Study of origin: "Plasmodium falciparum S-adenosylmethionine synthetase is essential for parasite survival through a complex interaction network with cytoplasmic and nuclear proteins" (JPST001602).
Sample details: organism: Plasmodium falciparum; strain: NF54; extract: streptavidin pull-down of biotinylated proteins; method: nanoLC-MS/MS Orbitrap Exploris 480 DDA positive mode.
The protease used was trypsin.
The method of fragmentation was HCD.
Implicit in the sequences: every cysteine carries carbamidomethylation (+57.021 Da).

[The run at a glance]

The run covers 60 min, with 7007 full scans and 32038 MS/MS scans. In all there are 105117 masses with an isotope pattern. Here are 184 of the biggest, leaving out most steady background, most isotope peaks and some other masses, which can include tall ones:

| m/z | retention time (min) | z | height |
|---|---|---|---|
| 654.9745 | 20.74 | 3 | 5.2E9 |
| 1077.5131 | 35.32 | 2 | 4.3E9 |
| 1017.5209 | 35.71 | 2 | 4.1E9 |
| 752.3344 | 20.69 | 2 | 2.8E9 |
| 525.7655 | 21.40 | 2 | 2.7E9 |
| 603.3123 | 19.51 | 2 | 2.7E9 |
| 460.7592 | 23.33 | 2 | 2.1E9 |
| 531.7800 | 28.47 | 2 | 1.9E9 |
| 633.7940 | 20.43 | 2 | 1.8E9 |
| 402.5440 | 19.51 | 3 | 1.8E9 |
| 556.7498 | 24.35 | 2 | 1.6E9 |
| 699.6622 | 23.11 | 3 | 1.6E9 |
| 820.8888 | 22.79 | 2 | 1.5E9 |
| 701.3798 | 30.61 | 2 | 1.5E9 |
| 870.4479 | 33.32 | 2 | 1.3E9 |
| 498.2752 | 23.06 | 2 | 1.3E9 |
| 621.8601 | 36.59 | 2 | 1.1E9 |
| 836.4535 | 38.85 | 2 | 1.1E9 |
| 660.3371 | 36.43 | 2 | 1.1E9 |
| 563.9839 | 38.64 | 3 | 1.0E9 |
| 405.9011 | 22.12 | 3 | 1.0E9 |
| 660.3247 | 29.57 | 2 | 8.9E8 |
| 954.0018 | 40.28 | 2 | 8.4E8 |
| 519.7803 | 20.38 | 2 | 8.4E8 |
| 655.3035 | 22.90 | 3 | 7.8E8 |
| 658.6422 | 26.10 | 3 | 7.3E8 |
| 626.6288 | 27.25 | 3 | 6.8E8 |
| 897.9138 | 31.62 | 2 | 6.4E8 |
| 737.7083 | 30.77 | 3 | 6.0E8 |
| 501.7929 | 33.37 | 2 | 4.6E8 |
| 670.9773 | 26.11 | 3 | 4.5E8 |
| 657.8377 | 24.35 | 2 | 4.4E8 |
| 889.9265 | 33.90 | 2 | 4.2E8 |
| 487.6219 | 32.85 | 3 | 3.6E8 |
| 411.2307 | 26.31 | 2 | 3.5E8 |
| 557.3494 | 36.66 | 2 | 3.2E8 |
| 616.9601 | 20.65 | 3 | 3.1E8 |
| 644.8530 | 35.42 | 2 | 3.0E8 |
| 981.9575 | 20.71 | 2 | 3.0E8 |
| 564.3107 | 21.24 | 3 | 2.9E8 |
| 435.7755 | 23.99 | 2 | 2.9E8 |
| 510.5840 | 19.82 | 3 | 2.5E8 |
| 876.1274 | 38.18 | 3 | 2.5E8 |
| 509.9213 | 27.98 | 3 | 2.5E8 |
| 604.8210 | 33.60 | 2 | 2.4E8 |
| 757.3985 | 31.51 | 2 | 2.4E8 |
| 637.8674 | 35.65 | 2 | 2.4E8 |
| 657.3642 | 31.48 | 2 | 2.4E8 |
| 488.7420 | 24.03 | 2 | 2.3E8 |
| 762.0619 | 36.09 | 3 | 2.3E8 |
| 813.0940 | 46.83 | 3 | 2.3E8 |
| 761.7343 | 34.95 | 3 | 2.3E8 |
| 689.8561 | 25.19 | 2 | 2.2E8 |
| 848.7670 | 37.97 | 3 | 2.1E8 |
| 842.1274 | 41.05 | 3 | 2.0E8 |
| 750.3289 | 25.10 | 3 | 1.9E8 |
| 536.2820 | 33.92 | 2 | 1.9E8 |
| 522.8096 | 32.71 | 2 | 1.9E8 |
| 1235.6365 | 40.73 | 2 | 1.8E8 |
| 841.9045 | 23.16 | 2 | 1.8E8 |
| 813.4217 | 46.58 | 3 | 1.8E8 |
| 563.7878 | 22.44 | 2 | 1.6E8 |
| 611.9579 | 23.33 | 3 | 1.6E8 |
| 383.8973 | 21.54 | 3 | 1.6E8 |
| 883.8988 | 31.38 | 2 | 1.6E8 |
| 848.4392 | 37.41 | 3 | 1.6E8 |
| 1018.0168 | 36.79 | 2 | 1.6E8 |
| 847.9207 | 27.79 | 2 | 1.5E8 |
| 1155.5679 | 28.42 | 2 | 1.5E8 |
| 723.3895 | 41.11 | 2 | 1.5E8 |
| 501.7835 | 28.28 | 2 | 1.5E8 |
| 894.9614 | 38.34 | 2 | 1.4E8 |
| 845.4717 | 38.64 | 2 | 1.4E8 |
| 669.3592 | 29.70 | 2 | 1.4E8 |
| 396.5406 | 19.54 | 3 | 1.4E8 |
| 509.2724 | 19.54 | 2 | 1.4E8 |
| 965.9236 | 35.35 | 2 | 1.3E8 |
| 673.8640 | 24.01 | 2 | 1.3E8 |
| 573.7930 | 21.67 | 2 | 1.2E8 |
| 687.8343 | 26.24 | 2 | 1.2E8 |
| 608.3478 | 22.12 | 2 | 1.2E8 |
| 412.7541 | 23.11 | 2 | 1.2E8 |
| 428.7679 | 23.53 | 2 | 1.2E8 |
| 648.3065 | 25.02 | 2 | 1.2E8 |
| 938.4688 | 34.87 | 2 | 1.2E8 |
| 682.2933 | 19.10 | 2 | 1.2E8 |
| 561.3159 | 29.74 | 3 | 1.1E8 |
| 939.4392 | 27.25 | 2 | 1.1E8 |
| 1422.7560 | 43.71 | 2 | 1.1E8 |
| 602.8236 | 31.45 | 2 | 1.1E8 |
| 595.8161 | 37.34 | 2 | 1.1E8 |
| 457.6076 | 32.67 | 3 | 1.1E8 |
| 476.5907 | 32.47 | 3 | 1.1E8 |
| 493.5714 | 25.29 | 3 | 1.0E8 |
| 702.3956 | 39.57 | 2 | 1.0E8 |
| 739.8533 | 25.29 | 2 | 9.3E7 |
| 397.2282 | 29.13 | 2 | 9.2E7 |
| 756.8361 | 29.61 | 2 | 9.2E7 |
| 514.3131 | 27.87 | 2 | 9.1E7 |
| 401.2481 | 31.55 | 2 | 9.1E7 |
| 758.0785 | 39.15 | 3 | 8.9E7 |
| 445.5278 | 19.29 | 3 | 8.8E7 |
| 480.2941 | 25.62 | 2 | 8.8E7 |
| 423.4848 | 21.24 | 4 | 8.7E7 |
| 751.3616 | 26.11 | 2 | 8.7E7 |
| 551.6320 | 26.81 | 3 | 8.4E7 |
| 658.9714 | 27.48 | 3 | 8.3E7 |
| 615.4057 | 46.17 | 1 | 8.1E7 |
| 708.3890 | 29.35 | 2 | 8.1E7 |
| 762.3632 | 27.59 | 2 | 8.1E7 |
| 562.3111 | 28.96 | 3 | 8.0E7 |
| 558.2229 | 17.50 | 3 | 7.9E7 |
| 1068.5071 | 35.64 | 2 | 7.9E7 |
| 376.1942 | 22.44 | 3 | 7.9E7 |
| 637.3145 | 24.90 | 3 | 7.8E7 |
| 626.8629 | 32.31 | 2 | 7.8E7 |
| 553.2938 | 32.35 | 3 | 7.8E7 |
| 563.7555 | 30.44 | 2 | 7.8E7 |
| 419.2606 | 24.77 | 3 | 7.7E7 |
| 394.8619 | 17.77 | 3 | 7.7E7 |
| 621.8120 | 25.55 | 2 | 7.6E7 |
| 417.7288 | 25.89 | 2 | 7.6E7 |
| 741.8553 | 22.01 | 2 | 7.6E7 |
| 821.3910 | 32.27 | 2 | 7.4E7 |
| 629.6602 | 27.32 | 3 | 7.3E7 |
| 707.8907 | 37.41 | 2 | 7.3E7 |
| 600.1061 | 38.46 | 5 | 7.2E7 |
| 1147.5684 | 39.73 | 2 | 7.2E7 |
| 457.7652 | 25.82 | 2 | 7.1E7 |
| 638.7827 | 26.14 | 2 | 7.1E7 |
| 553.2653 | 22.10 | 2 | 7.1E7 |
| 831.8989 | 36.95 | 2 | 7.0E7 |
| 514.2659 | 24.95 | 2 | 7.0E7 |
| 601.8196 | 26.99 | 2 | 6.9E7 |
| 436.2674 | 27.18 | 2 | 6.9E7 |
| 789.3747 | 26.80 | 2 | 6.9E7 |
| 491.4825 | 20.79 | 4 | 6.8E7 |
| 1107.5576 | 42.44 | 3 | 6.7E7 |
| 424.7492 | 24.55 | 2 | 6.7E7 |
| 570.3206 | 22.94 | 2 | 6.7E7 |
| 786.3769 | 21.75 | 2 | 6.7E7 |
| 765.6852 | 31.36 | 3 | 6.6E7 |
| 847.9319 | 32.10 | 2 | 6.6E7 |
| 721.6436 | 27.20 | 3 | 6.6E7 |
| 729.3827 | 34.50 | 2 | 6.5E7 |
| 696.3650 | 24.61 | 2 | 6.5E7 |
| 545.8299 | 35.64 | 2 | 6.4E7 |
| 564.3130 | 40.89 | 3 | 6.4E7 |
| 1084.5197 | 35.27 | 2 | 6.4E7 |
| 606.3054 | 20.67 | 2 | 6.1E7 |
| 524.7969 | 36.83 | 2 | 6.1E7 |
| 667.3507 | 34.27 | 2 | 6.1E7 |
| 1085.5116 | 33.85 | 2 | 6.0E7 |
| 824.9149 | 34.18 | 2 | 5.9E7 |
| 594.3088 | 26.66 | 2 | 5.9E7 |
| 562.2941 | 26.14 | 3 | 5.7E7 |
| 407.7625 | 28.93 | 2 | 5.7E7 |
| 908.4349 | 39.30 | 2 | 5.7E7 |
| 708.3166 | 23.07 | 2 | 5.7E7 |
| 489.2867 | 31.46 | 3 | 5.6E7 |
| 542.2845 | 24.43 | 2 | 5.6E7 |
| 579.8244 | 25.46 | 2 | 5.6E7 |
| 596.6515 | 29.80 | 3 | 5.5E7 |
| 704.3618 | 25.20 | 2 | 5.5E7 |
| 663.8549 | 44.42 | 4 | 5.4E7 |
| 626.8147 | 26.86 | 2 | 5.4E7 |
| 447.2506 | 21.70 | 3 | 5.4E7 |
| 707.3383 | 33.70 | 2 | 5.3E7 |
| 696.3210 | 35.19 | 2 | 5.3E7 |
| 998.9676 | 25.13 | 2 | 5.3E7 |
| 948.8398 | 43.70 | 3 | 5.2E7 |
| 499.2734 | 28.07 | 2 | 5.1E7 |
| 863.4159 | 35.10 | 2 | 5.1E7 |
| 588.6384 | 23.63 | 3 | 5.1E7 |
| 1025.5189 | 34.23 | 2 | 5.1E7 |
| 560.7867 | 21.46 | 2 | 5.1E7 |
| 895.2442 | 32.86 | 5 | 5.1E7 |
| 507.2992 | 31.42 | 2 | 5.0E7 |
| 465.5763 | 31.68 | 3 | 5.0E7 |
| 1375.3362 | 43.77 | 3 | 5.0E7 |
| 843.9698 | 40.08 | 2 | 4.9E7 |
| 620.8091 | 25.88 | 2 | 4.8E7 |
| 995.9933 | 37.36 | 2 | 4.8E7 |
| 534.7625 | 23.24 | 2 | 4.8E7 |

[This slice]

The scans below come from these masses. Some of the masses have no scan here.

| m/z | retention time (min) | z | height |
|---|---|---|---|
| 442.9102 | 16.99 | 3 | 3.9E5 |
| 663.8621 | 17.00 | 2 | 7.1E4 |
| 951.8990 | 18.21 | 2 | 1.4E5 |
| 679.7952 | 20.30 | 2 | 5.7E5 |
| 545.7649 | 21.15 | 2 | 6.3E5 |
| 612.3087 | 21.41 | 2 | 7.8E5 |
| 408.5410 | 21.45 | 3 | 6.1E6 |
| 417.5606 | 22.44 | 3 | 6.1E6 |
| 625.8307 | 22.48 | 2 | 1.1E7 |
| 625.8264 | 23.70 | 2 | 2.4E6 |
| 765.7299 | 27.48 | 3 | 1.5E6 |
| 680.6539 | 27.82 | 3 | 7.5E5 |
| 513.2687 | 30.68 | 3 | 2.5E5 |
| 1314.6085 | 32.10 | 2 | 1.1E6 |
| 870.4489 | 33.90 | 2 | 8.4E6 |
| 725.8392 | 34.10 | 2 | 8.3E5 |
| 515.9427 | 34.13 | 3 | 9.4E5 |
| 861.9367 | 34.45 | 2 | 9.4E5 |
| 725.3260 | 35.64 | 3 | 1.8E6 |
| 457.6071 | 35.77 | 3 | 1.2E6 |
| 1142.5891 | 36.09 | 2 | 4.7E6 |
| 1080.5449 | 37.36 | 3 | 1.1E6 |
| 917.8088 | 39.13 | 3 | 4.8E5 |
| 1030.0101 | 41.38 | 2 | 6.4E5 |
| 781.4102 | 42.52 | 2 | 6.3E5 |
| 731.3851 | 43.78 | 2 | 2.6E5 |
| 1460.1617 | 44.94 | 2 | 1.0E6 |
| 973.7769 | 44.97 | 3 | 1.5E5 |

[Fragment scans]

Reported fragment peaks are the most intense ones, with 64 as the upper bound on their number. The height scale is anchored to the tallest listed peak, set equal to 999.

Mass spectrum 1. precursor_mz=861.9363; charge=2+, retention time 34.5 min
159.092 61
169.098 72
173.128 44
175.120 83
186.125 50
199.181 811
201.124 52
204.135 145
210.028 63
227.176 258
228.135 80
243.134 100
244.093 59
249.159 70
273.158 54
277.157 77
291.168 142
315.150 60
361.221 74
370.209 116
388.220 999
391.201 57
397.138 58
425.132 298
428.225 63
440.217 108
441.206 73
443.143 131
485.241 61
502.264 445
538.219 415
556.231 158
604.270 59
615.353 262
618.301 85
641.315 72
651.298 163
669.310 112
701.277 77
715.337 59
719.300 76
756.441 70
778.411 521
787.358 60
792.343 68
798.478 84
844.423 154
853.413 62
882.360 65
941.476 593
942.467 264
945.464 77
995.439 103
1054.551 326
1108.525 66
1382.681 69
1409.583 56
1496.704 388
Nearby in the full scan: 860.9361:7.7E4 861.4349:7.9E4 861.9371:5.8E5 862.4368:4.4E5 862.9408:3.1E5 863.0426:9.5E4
Top candidate: LLDN[Ammonia-loss]ETLYYLNPSGK
Certainty: fair, 70%
Assignments: 186.125 y(2)-H2O+; 199.181 a(2)+; 204.135 y(2)+; 227.176 b(2)+; 228.135 internal LN; 249.159 internal LY-CO; 273.158 y(3)-H2O+; 277.157 internal LY; 291.168 y(3)+; 370.209 y(4)-H2O+; 388.220 y(4)+; 391.201 internal YLN; 440.217 internal LYY; 443.143 internal DN[Ammonia-loss]ET; 485.241 y(5)-NH3+; 502.264 y(5)+; 615.353 y(6)+; 641.315 a(6)+; 651.298 b(6)-H2O+; 669.310 b(6)+; 778.411 y(7)+; 941.476 y(8)+; 945.464 b(8)+; 1054.551 y(9)+; 1108.525 b(9)+; 1496.704 y(13)+

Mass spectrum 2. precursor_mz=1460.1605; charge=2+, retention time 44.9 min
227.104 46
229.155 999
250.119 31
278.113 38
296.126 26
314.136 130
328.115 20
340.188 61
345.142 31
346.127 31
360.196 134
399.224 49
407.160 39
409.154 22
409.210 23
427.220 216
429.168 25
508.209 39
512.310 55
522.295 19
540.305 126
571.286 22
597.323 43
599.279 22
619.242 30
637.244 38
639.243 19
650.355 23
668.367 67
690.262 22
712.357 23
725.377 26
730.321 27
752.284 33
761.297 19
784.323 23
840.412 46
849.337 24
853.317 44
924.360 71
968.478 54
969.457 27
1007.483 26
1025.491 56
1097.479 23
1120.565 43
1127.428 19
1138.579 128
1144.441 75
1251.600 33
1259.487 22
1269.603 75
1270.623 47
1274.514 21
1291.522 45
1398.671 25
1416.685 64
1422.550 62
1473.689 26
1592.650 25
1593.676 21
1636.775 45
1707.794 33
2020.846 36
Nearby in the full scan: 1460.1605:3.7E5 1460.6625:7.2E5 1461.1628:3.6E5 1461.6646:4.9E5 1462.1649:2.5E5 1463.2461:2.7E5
Top candidate: SPELIGAGDQGIMFGYATDETENYMPL
Certainty: firm, 99%
Assignments: 227.104 internal PE; 229.155 y(2)+; 250.119 internal NY-CO; 278.113 internal NY; 296.126 b(3)-H2O+; 314.136 b(3)+; 328.115 internal TDE-H2O; 340.188 internal PEL; 345.142 internal TEN; 346.127 internal TDE; 360.196 y(3)+; 399.224 a(4)+; 407.160 internal ENY; 409.154 internal NYM; 409.210 b(4)-H2O+; 427.220 b(4)+; 508.209 internal TENY; 512.310 a(5)+; 522.295 b(5)-H2O+; 540.305 b(5)+; 597.323 b(6)+; 650.355 b(7)-H2O+; 668.367 b(7)+; 725.377 b(8)+; 840.412 b(9)+; 968.478 b(10)+; 1007.483 b(11)-H2O+; 1025.491 b(11)+; 1120.565 b(12)-H2O+; 1138.579 b(12)+; 1251.600 b(13)-H2O+; 1269.603 b(13)+; 1398.671 b(14)-H2O+; 1416.685 b(14)+; 1636.775 b(16)+; 1707.794 b(17)+

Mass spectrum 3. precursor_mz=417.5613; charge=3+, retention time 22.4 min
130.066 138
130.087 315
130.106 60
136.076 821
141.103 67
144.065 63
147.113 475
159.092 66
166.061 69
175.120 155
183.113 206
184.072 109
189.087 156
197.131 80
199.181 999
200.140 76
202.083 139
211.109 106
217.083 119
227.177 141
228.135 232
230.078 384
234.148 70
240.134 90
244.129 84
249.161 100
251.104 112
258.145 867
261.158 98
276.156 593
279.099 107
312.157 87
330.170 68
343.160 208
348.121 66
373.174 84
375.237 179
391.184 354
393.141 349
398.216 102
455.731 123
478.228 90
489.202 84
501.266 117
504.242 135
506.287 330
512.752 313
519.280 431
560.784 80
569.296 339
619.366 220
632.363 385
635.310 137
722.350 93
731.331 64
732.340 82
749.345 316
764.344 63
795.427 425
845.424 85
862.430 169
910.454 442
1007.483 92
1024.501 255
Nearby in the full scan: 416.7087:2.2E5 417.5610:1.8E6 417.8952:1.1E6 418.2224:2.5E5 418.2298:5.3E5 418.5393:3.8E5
Top candidate: LLNDYIKDEK
Certainty: firm, 99%
Assignments: 130.087 y(1)-NH3+; 136.076 imm(Y); 147.113 y(1)+; 199.181 a(2)+; 200.140 internal LN-CO; 202.083 internal ND-CO; 227.177 b(2)+; 228.135 internal LN; 230.078 internal ND; 244.129 internal KD; 251.104 internal DY-CO; 258.145 y(2)-H2O+; 276.156 y(2)+; 279.099 internal DY; 343.160 internal LND; 373.174 y(3)-H2O+; 391.184 y(3)+; 393.141 internal NDY; 398.216 y(6)++; 455.731 y(7)++; 501.266 y(4)-H2O+; 504.242 y(8)-NH3++; 512.752 y(8)++; 519.280 y(4)+; 560.784 y(9)-NH3++; 569.296 y(9)++; 632.363 y(5)+; 795.427 y(6)+; 910.454 y(7)+; 1024.501 y(8)+

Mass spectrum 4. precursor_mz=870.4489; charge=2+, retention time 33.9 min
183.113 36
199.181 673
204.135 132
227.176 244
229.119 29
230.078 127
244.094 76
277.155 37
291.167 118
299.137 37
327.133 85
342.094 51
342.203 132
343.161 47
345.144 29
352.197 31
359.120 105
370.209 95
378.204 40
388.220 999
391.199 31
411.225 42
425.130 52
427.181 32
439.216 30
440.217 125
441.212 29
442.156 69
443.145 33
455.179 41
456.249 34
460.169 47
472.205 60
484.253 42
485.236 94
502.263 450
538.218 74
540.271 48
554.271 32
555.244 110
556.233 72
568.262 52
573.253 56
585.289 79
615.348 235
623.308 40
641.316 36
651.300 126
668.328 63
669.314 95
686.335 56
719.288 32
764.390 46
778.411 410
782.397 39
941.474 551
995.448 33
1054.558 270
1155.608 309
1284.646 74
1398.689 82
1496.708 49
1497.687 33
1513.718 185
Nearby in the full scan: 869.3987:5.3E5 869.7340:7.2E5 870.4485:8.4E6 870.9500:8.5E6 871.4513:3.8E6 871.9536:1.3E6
Top candidate: LLDNETLYYLNPSGK
Certainty: firm, 99%
Assignments: 199.181 a(2)+; 204.135 y(2)+; 227.176 b(2)+; 229.119 internal LD; 230.078 internal DN; 244.094 internal NE; 277.155 internal LY; 291.167 y(3)+; 299.137 internal NPS; 327.133 internal YY; 342.203 b(3)+; 343.161 internal LDN; 345.144 internal NET; 359.120 internal DNE; 370.209 y(4)-H2O+; 378.204 internal TLY; 388.220 y(4)+; 391.199 internal YLN; 439.216 b(4)-NH3+; 440.217 internal LYY; 456.249 b(4)+; 460.169 internal DNET; 472.205 internal LDNE; 484.253 y(5)-H2O+; 485.236 y(5)-NH3+; 502.263 y(5)+; 568.262 b(5)-NH3+; 585.289 b(5)+; 615.348 y(6)+; 668.328 b(6)-H2O+; 669.314 b(6)-NH3+; 686.335 b(6)+; 778.411 y(7)+; 782.397 b(7)-NH3+; 941.474 y(8)+; 1054.558 y(9)+; 1155.608 y(10)+; 1284.646 y(11)+; 1398.689 y(12)+; 1513.718 y(13)+

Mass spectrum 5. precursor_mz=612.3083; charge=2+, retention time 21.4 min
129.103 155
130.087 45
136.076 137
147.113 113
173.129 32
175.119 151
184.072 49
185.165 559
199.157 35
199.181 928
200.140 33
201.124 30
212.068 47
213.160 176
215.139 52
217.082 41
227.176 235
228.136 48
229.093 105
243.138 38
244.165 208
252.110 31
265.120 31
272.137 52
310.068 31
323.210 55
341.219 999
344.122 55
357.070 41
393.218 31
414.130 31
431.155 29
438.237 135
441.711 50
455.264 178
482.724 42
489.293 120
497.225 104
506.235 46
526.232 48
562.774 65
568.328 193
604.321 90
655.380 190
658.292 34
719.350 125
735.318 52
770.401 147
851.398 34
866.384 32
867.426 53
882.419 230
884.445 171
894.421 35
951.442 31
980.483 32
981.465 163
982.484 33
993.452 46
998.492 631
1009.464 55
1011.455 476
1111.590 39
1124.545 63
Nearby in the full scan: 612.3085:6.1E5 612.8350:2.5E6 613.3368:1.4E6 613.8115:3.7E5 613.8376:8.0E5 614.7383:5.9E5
Top candidate: VIEYDDKWR
Certainty: firm, 99%
Assignments: 136.076 imm(Y); 175.119 y(1)+; 185.165 a(2)+; 213.160 b(2)+; 441.711 y(6)++; 489.293 y(3)+; 497.225 y(7)-H2O++; 506.235 y(7)++; 562.774 y(8)++; 604.321 y(4)+; 719.350 y(5)+; 735.318 b(6)+; 882.419 y(6)+; 993.452 y(7)-H2O+; 1011.455 y(7)+; 1124.545 y(8)+
Likely co-fragmented peptide: LINNDSINPPK/2 at m/z 612.84, with 147.113 y(1)+; 227.176 b(2)+; 244.165 y(2)+; 341.219 b(3)+; 455.264 b(4)+; 655.380 y(6)+; 884.445 b(8)+; 998.492 y(9)+

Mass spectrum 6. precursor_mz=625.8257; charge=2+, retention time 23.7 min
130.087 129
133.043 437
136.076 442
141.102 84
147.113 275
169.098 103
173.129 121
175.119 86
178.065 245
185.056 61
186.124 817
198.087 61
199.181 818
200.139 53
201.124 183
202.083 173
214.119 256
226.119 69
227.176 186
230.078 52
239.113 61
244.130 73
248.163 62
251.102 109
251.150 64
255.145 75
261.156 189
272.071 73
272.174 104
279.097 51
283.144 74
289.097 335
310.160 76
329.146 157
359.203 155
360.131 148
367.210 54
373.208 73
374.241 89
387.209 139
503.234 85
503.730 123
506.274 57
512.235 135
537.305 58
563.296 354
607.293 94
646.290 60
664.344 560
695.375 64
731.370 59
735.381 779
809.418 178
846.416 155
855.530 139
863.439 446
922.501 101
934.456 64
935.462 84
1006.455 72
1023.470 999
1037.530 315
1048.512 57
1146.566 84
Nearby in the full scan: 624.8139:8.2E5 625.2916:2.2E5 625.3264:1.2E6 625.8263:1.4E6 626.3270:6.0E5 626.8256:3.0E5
Top candidate: NVDINASYINK
Certainty: firm, 99%
Assignments: 130.087 y(1)-NH3+; 136.076 imm(Y); 147.113 y(1)+; 186.124 a(2)+; 214.119 b(2)+; 244.130 y(2)-NH3+; 261.156 y(2)+; 329.146 b(3)+; 374.241 y(3)+; 537.305 y(4)+; 695.375 y(6)+; 809.418 y(7)+; 922.501 y(8)+; 1037.530 y(9)+
Likely co-fragmented peptide: LICQATGFSPR/2 at m/z 625.32, with 175.119 y(1)+; 227.176 b(2)+; 272.174 y(2)+; 359.203 y(3)+; 387.209 b(3)+; 506.274 y(4)+; 563.296 y(5)+; 664.344 y(6)+; 735.381 y(7)+; 863.439 y(8)+; 1023.470 y(9)+

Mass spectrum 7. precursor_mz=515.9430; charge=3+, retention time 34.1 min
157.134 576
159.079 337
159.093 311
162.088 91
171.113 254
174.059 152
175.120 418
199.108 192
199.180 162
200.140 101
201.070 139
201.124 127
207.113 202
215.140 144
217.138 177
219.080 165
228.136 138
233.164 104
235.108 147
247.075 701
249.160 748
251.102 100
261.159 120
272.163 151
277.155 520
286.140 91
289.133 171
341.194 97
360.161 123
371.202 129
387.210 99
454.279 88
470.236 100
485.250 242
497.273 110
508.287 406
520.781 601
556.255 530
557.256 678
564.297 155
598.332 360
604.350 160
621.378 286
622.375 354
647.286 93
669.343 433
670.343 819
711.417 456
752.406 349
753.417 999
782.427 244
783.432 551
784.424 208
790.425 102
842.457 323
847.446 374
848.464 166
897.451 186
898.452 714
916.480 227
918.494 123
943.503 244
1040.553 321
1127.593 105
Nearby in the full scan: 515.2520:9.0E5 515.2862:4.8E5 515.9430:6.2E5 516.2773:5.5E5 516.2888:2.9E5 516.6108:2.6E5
Top candidate: TGLFSPTMLINSHK
Certainty: firm, 99%
Assignments: 159.079 b(2)+; 272.163 b(3)+; 371.202 y(3)+; 485.250 y(4)+; 520.781 y(9)++; 564.297 y(10)++; 598.332 y(5)+; 711.417 y(6)+; 842.457 y(7)+; 943.503 y(8)+; 1040.553 y(9)+; 1127.593 y(10)+
Likely co-fragmented peptide: MDILSYMR/2 at m/z 514.75, with 175.120 y(1)+; 247.075 b(2)+; 360.161 b(3)+; 556.255 y(4)+; 669.343 y(5)+; 782.427 y(6)+; 897.451 y(7)+

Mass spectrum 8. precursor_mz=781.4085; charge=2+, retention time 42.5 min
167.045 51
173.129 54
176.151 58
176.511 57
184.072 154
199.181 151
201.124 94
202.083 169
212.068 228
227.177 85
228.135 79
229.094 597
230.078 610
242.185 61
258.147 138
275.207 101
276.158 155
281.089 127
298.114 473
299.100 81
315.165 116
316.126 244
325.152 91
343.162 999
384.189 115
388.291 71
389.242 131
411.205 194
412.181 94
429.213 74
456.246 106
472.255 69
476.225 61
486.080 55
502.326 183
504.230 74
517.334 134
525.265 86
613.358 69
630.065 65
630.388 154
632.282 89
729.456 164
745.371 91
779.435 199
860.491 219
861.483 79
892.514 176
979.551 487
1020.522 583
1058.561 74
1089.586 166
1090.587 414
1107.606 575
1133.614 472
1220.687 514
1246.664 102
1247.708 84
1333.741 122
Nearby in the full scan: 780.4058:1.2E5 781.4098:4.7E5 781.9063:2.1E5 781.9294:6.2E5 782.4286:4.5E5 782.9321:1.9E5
Top candidate: NNSLLCMVQLIEK
Certainty: firm, 99%
Assignments: 212.068 b(2)-NH3+; 229.094 b(2)+; 258.147 y(2)-H2O+; 276.158 y(2)+; 298.114 b(3)-H2O+; 299.100 b(3)-NH3+; 316.126 b(3)+; 389.242 y(3)+; 411.205 b(4)-H2O+; 412.181 b(4)-NH3+; 429.213 b(4)+; 502.326 y(4)+; 525.265 b(5)-NH3+; 613.358 y(5)-NH3+; 630.388 y(5)+; 729.456 y(6)+; 860.491 y(7)+; 1020.522 y(8)+; 1133.614 y(9)+; 1333.741 y(11)+
Likely co-fragmented peptide: NDLLQSLFDEIKK/2 at m/z 781.93, with 230.078 b(2)+; 275.207 y(2)+; 343.162 b(3)+; 456.246 b(4)+; 779.435 y(6)+; 892.514 y(7)+; 979.551 y(8)+; 1107.606 y(9)+

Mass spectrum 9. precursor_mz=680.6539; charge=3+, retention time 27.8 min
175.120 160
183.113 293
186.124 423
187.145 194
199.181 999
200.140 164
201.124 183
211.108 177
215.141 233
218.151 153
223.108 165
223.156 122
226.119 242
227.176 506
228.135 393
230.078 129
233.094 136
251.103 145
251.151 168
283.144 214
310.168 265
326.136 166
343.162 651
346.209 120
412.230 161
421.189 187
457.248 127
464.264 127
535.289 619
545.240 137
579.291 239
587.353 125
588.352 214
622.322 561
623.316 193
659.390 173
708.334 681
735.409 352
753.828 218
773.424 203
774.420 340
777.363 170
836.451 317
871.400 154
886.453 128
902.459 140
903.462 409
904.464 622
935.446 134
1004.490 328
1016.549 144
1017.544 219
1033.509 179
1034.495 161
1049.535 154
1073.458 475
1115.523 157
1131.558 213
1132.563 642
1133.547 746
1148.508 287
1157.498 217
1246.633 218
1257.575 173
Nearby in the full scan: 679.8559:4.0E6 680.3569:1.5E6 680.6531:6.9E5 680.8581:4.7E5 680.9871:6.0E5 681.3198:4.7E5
Top candidate: HLNVDEYSDMTLSPQYK
Certainty: firm, 99%
Assignments: 211.108 y(3)-NH3++; 223.156 a(2)+; 251.151 b(2)+; 464.264 b(4)+; 535.289 y(4)+; 579.291 b(5)+; 622.322 y(5)+; 708.334 b(6)+; 735.409 y(6)+; 836.451 y(7)+; 871.400 b(7)+; 1073.458 b(9)+
Likely co-fragmented peptide: LNDLEDALQQAK/2 at m/z 679.35, with 218.151 y(2)+; 228.135 b(2)+; 343.162 b(3)+; 346.209 y(3)+; 587.353 y(5)+; 902.459 y(8)+

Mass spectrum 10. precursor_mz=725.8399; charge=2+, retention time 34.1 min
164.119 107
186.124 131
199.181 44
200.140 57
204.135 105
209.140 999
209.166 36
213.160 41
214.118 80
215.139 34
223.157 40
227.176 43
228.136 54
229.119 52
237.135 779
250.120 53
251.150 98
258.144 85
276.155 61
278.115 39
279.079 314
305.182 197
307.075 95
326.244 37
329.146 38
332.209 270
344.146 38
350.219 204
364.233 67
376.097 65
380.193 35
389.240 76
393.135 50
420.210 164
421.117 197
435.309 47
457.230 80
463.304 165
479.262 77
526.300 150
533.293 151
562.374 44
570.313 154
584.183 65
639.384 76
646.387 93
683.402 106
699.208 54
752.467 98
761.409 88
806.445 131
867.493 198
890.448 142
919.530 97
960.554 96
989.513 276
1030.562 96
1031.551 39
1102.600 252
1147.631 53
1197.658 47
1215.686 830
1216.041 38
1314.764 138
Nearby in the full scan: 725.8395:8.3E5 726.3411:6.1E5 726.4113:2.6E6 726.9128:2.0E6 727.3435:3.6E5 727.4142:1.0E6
Top candidate: unidentified
Seems to contain ions of: HVLIVEDIIDTGK/2 at m/z 726.41, with 204.135 y(2)+; 237.135 b(2)+; 305.182 y(3)+; 350.219 b(3)+; 420.210 y(4)+; 463.304 b(4)+; 533.293 y(5)+; 562.374 b(5)+; 761.409 y(7)+; 806.445 b(7)+; 890.448 y(8)+; 919.530 b(8)+; 989.513 y(9)+; 1102.600 y(10)+; 1147.631 b(10)+; 1215.686 y(11)+

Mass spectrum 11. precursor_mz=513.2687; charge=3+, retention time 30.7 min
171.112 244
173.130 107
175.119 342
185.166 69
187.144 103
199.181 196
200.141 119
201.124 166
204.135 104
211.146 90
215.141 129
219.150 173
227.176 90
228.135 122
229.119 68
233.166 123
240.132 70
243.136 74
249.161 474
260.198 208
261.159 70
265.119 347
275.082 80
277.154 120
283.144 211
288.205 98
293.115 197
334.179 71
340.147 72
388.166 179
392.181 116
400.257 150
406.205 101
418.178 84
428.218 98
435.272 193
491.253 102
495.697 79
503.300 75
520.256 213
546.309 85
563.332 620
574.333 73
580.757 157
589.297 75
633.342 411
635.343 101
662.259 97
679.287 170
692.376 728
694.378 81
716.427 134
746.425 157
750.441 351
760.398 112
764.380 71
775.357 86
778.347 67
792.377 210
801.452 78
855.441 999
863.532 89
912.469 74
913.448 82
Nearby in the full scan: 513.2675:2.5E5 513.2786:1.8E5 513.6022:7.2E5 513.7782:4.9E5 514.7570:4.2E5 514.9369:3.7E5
Top candidate: KECFNLILNCVK
Certainty: firm, 99%
Assignments: 240.132 b(2)-H2O+; 340.147 b(5)++; 418.178 b(3)+; 520.256 y(4)+; 633.342 y(5)+; 662.259 b(5)-NH3+; 679.287 b(5)+; 746.425 y(6)+; 764.380 a(6)+; 775.357 b(6)-NH3+; 792.377 b(6)+

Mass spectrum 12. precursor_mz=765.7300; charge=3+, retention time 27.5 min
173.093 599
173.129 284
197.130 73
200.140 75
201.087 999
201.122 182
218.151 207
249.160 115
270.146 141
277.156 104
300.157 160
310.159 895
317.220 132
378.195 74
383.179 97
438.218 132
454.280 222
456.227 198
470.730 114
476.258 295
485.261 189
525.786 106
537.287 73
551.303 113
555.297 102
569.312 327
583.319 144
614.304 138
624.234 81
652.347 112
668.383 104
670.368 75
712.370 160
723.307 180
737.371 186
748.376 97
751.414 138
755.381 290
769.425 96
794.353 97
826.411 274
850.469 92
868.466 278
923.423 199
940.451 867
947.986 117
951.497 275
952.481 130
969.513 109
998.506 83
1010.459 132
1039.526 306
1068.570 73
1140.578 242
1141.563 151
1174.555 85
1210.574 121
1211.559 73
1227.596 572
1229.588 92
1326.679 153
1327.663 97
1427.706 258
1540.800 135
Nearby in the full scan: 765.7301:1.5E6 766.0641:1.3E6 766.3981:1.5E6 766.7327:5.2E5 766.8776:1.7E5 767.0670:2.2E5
Top candidate: not identified

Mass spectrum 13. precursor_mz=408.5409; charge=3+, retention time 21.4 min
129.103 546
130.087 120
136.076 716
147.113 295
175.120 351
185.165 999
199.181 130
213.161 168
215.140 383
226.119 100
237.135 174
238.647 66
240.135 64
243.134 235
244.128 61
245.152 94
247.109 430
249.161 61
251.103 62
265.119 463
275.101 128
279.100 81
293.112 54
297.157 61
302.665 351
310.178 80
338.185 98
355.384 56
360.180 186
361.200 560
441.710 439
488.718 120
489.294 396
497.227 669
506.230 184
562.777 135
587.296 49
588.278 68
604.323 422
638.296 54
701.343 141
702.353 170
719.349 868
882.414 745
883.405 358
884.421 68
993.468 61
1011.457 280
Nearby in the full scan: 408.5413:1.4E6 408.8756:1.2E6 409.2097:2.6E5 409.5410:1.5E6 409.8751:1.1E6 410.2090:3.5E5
Same neutral mass as scan 5, at another charge and at about the same time. The peaks in common include that scan's y(3)+, y(4)+, y(5)+, y(6)+, y(6)++, y(7)+, y(7)++ and y(8)++.
Top candidate: VIEYDDKWR
Certainty: firm, 99%
Assignments: 136.076 imm(Y); 175.120 y(1)+; 185.165 a(2)+; 213.161 b(2)+; 215.140 internal IE-CO; 243.134 internal IE; 244.128 internal DK; 245.152 y(3)++; 251.103 internal YD-CO; 265.119 internal EY-CO; 275.101 internal EY-H2O; 279.100 internal YD; 293.112 internal EY; 302.665 y(4)++; 360.180 y(5)++; 361.200 y(2)+; 441.710 y(6)++; 489.294 y(3)+; 497.227 y(7)-H2O++; 506.230 y(7)++; 562.777 y(8)++; 587.296 y(4)-NH3+; 604.323 y(4)+; 701.343 y(5)-H2O+; 719.349 y(5)+; 882.414 y(6)+; 1011.457 y(7)+

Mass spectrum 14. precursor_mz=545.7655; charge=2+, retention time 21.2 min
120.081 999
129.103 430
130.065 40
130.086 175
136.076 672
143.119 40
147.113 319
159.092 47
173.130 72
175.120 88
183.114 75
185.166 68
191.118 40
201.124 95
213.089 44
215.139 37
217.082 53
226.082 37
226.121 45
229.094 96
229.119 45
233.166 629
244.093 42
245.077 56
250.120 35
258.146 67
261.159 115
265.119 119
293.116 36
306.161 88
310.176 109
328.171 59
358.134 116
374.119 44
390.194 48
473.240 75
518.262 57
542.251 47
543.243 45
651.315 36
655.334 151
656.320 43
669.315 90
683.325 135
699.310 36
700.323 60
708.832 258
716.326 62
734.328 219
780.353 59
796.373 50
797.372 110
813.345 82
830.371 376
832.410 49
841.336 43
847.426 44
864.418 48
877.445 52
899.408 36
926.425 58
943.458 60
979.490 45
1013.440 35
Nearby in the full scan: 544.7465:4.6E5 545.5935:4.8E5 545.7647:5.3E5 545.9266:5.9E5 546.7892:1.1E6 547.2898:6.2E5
Top candidate: FINNEYYK
Certainty: firm, 99%
Assignments: 120.081 imm(F); 129.103 y(1)-H2O+; 130.086 y(1)-NH3+; 136.076 imm(Y); 147.113 y(1)+; 226.082 internal NE-H2O; 229.094 internal NN; 233.166 a(2)+; 244.093 internal NE; 261.159 b(2)+; 265.119 internal EY-CO; 293.116 internal EY; 310.176 y(2)+; 358.134 internal NNE; 473.240 y(3)+; 716.326 y(5)+; 813.345 y(6)-NH3+; 830.371 y(6)+; 926.425 y(7)-NH3+; 943.458 y(7)+

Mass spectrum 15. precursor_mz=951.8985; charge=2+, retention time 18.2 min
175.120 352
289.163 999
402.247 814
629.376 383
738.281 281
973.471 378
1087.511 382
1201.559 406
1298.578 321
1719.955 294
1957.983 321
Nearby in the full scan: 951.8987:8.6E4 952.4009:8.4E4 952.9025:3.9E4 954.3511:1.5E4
Top candidate: DDNENNNNNDDNIINR
Certainty: good, 90%
Assignments: 175.120 y(1)+; 289.163 y(2)+; 402.247 y(3)+; 629.376 y(5)+; 973.471 y(8)+; 1087.511 y(9)+; 1201.559 y(10)+; 1298.578 y(11)-NH3+

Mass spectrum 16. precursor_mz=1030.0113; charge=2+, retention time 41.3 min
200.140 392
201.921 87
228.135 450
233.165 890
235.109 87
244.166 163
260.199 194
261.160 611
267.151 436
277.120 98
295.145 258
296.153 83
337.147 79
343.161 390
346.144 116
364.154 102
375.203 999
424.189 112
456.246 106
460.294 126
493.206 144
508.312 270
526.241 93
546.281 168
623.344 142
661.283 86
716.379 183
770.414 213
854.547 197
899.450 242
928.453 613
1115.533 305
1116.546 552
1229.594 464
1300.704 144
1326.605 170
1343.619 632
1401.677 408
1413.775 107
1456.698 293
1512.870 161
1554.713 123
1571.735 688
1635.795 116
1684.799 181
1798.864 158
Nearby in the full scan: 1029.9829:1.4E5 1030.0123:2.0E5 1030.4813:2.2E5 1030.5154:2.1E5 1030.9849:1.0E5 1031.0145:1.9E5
Top candidate: FINIDLNNSEEFDTFLK
Certainty: firm, 99%
Assignments: 200.140 internal IN-CO; 228.135 internal IN; 233.165 a(2)+; 260.199 y(2)+; 261.160 b(2)+; 277.120 internal EF; 343.161 internal NID; 346.144 internal FDT-H2O; 364.154 internal FDT; 375.203 b(3)+; 456.246 internal INID; 508.312 y(4)+; 623.344 y(5)+; 770.414 y(6)+; 899.450 y(7)+; 1115.533 y(9)+; 1326.605 y(11)-NH3+; 1343.619 y(11)+; 1456.698 y(12)+; 1554.713 y(13)-NH3+; 1571.735 y(13)+; 1684.799 y(14)+; 1798.864 y(15)+

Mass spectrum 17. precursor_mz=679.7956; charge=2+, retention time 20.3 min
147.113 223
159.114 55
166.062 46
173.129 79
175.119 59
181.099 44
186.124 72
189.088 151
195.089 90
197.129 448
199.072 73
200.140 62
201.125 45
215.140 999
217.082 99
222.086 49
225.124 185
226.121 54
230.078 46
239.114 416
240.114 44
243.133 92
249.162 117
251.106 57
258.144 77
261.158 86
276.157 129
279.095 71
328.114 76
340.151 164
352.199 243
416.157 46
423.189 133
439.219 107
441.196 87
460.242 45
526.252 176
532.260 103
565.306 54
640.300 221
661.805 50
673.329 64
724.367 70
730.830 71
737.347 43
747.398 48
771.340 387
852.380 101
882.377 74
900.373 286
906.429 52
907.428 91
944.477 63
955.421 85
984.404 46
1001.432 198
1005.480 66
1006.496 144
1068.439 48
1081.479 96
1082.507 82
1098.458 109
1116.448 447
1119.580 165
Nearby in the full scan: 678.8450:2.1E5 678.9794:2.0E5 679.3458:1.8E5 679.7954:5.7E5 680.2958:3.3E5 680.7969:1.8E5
Top candidate: EIDTEMNSYEK
Certainty: firm, 99%
Assignments: 147.113 y(1)+; 189.088 internal DT-CO; 199.072 internal DT-H2O; 215.140 a(2)+; 217.082 internal DT; 225.124 b(2)-H2O+; 243.133 b(2)+; 258.144 y(2)-H2O+; 276.157 y(2)+; 340.151 b(3)-H2O+; 439.219 y(3)+; 441.196 b(4)-H2O+; 526.252 y(4)+; 640.300 y(5)+; 771.340 y(6)+; 882.377 y(7)-H2O+; 900.373 y(7)+; 984.404 y(8)-NH3+; 1001.432 y(8)+; 1098.458 y(9)-H2O+; 1116.448 y(9)+

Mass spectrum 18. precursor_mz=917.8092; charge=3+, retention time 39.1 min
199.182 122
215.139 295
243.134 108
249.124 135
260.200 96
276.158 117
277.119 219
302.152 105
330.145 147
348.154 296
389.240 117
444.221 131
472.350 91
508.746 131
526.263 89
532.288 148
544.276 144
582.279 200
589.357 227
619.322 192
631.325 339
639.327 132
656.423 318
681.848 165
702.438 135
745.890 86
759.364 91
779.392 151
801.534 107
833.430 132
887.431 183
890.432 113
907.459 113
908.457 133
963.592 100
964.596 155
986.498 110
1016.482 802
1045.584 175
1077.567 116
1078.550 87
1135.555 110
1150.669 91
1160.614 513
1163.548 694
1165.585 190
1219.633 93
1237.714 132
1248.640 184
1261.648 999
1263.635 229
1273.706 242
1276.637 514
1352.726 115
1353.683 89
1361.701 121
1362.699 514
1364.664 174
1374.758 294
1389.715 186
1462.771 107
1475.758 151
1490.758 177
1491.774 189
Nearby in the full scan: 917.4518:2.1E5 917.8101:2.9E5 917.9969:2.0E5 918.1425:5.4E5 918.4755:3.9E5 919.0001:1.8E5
Top candidate: RIDFSPNGEFLITPSGIQFEQVEK
Certainty: firm, 99%
Assignments: 215.139 internal IT; 276.158 y(2)+; 444.221 b(8)++; 508.746 b(9)++; 532.288 b(4)+; 582.279 b(10)++; 619.322 b(5)+; 631.325 y(11)++; 681.848 y(12)++; 745.890 b(13)++; 779.392 y(6)+; 887.431 b(8)+; 890.432 y(7)-NH3+; 907.459 y(7)+; 1016.482 b(9)+; 1077.567 y(9)+; 1135.555 a(10)+; 1163.548 b(10)+; 1248.640 a(11)+; 1261.648 y(11)+; 1276.637 b(11)+; 1362.699 y(12)+; 1389.715 b(12)+; 1462.771 a(13)+; 1475.758 y(13)+; 1490.758 b(13)+
Likely co-fragmented peptide: EFALTLDSQQISLLEK/2 at m/z 918.00, with 277.119 b(2)+; 348.154 b(3)+; 389.240 y(3)+; 589.357 y(5)+; 702.438 y(6)+; 1045.584 y(9)+; 1160.614 y(10)+; 1273.706 y(11)+; 1374.758 y(12)+

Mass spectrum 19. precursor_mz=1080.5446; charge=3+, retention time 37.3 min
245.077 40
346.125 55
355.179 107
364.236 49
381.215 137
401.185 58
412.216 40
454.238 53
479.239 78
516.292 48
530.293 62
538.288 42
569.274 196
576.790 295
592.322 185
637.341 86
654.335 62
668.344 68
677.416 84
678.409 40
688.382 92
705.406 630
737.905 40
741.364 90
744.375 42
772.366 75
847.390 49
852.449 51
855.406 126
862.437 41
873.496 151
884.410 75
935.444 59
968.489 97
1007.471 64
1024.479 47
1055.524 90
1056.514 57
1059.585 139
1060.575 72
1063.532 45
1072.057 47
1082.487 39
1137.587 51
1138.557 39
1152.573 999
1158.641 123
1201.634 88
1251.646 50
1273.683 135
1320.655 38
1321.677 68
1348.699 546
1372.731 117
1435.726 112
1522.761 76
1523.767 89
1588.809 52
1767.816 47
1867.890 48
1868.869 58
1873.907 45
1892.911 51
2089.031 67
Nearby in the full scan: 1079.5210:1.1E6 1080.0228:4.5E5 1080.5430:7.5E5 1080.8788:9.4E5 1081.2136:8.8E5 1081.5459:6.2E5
Top candidate: ILHNNIPAWVDVTDESSPVPSLNSCIYAK
Certainty: firm, 99%
Assignments: 245.077 internal DE; 346.125 internal TDE; 355.179 internal PAW; 364.236 b(3)+; 381.215 y(3)+; 401.185 internal WVD; 479.239 internal LHNN; 530.293 b(9)++; 569.274 internal PAWVD; 576.790 y(10)++; 592.322 b(5)+; 637.341 b(11)++; 654.335 y(5)+; 668.344 internal PAWVDV; 677.416 a(6)+; 688.382 b(6)-NH3+; 705.406 b(6)+; 741.364 y(6)+; 855.406 y(7)+; 873.496 b(8)+; 968.489 y(8)+; 1055.524 y(9)+; 1059.585 b(9)+; 1152.573 y(10)+; 1158.641 b(10)+; 1251.646 y(11)+; 1273.683 b(11)+; 1348.699 y(12)+; 1372.731 b(12)+; 1435.726 y(13)+; 1522.761 y(14)+; 1523.767 y(14)+ 13C; 1588.809 b(14)+; 1867.890 y(17)+; 1873.907 b(17)-H2O+

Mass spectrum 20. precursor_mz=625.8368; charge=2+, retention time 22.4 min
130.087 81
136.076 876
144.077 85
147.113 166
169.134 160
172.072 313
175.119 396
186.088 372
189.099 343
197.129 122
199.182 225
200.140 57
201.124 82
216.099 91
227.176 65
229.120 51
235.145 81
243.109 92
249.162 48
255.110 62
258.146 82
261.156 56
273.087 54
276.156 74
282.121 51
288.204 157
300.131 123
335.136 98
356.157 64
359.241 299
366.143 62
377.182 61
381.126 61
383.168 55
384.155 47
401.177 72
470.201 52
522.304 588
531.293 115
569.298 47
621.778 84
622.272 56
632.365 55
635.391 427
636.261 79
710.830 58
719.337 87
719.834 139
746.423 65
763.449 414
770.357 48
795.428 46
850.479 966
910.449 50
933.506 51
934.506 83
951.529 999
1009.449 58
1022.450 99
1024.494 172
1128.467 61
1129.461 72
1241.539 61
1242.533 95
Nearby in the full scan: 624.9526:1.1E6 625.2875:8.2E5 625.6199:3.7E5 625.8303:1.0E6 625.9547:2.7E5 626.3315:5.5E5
The same neutral mass as scan 3, in a different charge state and at about the same time. The peaks in common include that scan's b(2)+, y(1)+, y(2)+, y(5)+, y(6)+, y(7)+, y(8)+ and y(9)++.
Top candidate: LLNDYIKDEK
Certainty: firm, 99%
Assignments: 130.087 y(1)-NH3+; 136.076 imm(Y); 147.113 y(1)+; 199.182 a(2)+; 227.176 b(2)+; 258.146 y(2)-H2O+; 276.156 y(2)+; 569.298 y(9)++; 632.365 y(5)+; 795.428 y(6)+; 910.449 y(7)+; 1024.494 y(8)+

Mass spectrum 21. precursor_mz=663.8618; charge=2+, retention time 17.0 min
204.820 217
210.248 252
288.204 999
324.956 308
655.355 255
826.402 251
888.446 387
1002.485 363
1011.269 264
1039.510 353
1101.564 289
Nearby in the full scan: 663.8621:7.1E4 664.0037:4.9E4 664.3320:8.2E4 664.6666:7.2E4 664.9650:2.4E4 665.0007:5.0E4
Top candidate: KPVNSNVANDIR
Certainty: good, 90%
Assignments: 288.204 y(2)+; 655.355 precursor-NH3++; 888.446 y(8)+; 1002.485 y(9)+; 1039.510 b(10)+; 1101.564 y(10)+

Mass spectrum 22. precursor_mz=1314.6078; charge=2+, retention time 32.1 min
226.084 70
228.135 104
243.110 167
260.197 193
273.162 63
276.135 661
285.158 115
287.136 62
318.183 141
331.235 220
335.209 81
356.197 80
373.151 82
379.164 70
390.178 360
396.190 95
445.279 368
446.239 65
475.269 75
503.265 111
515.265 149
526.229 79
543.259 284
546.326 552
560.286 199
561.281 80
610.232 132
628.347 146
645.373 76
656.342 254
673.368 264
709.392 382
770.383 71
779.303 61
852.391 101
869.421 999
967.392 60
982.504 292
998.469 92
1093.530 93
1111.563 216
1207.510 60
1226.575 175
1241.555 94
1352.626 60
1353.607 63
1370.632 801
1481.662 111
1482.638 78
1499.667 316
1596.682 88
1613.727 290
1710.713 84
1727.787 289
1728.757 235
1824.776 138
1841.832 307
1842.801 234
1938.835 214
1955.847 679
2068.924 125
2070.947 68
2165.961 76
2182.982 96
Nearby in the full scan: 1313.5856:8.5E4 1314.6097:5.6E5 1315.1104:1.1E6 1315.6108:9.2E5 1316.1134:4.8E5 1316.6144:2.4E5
Top candidate: GIFQNINNNNEGSDEICYTNALK
Certainty: firm, 99%
Assignments: 228.135 internal NI; 243.110 internal QN; 260.197 y(2)+; 276.135 internal FQ; 287.136 internal TNA; 318.183 b(3)+; 331.235 y(3)+; 356.197 internal QNI; 379.164 internal YTN; 390.178 internal FQN; 445.279 y(4)+; 446.239 b(4)+; 503.265 internal IFQN; 543.259 b(5)-NH3+; 546.326 y(5)+; 560.286 b(5)+; 645.373 a(6)+; 656.342 b(6)-NH3+; 673.368 b(6)+; 709.392 y(6)+; 770.383 b(7)-NH3+; 852.391 y(7)-NH3+; 869.421 y(7)+; 982.504 y(8)+; 998.469 b(9)-NH3+; 1093.530 y(9)-H2O+; 1111.563 y(9)+; 1226.575 y(10)+; 1241.555 b(11)-NH3+; 1352.626 y(12)-H2O+; 1353.607 y(12)-NH3+; 1370.632 y(12)+; 1481.662 y(13)-H2O+; 1482.638 y(13)-NH3+; 1499.667 y(13)+; 1596.682 y(14)-NH3+; 1613.727 y(14)+; 1710.713 y(15)-NH3+; 1824.776 y(16)-NH3+; 1938.835 y(17)-NH3+; 1955.847 y(17)+; 2068.924 y(18)+; 2182.982 y(19)+

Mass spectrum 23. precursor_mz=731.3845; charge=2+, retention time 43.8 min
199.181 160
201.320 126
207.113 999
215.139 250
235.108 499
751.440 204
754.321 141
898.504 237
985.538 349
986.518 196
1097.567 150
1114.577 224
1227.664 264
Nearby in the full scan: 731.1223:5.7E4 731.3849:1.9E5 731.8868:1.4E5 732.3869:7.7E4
Top candidate: SFLESFYQSLIK
Certainty: good, 90%
Assignments: 207.113 a(2)+; 235.108 b(2)+; 751.440 y(6)+; 898.504 y(7)+; 985.538 y(8)+; 1114.577 y(9)+; 1227.664 y(10)+

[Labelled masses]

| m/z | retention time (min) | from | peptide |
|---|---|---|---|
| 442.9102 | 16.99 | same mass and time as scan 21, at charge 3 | KPVNSNVANDIR |
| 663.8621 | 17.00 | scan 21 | KPVNSNVANDIR |
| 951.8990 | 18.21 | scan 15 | DDNENNNNNDDNIINR |
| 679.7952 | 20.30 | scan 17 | EIDTEMNSYEK |
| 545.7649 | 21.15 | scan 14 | FINNEYYK |
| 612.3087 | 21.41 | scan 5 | VIEYDDKWR |
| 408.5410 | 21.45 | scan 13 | VIEYDDKWR |
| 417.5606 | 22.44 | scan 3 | LLNDYIKDEK |
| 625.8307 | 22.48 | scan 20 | LLNDYIKDEK |
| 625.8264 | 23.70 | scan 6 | NVDINASYINK |
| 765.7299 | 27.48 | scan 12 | unknown |
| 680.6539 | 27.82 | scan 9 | HLNVDEYSDMTLSPQYK |
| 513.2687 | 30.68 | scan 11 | KECFNLILNCVK |
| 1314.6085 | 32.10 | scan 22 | GIFQNINNNNEGSDEICYTNALK |
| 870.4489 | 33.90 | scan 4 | LLDNETLYYLNPSGK |
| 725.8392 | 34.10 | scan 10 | unknown |
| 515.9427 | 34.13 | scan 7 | TGLFSPTMLINSHK |
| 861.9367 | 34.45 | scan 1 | LLDN[Ammonia-loss]ETLYYLNPSGK (uncertain) |
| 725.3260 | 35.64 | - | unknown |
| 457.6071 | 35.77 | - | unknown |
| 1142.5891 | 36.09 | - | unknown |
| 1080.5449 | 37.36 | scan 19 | ILHNNIPAWVDVTDESSPVPSLNSCIYAK |
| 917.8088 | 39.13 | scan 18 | RIDFSPNGEFLITPSGIQFEQVEK |
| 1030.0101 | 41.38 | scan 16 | FINIDLNNSEEFDTFLK |
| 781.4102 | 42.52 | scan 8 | NNSLLCMVQLIEK |
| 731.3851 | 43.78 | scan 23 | SFLESFYQSLIK |
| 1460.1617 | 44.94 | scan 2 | SPELIGAGDQGIMFGYATDETENYMPL |
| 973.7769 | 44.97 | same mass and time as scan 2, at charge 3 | SPELIGAGDQGIMFGYATDETENYMPL |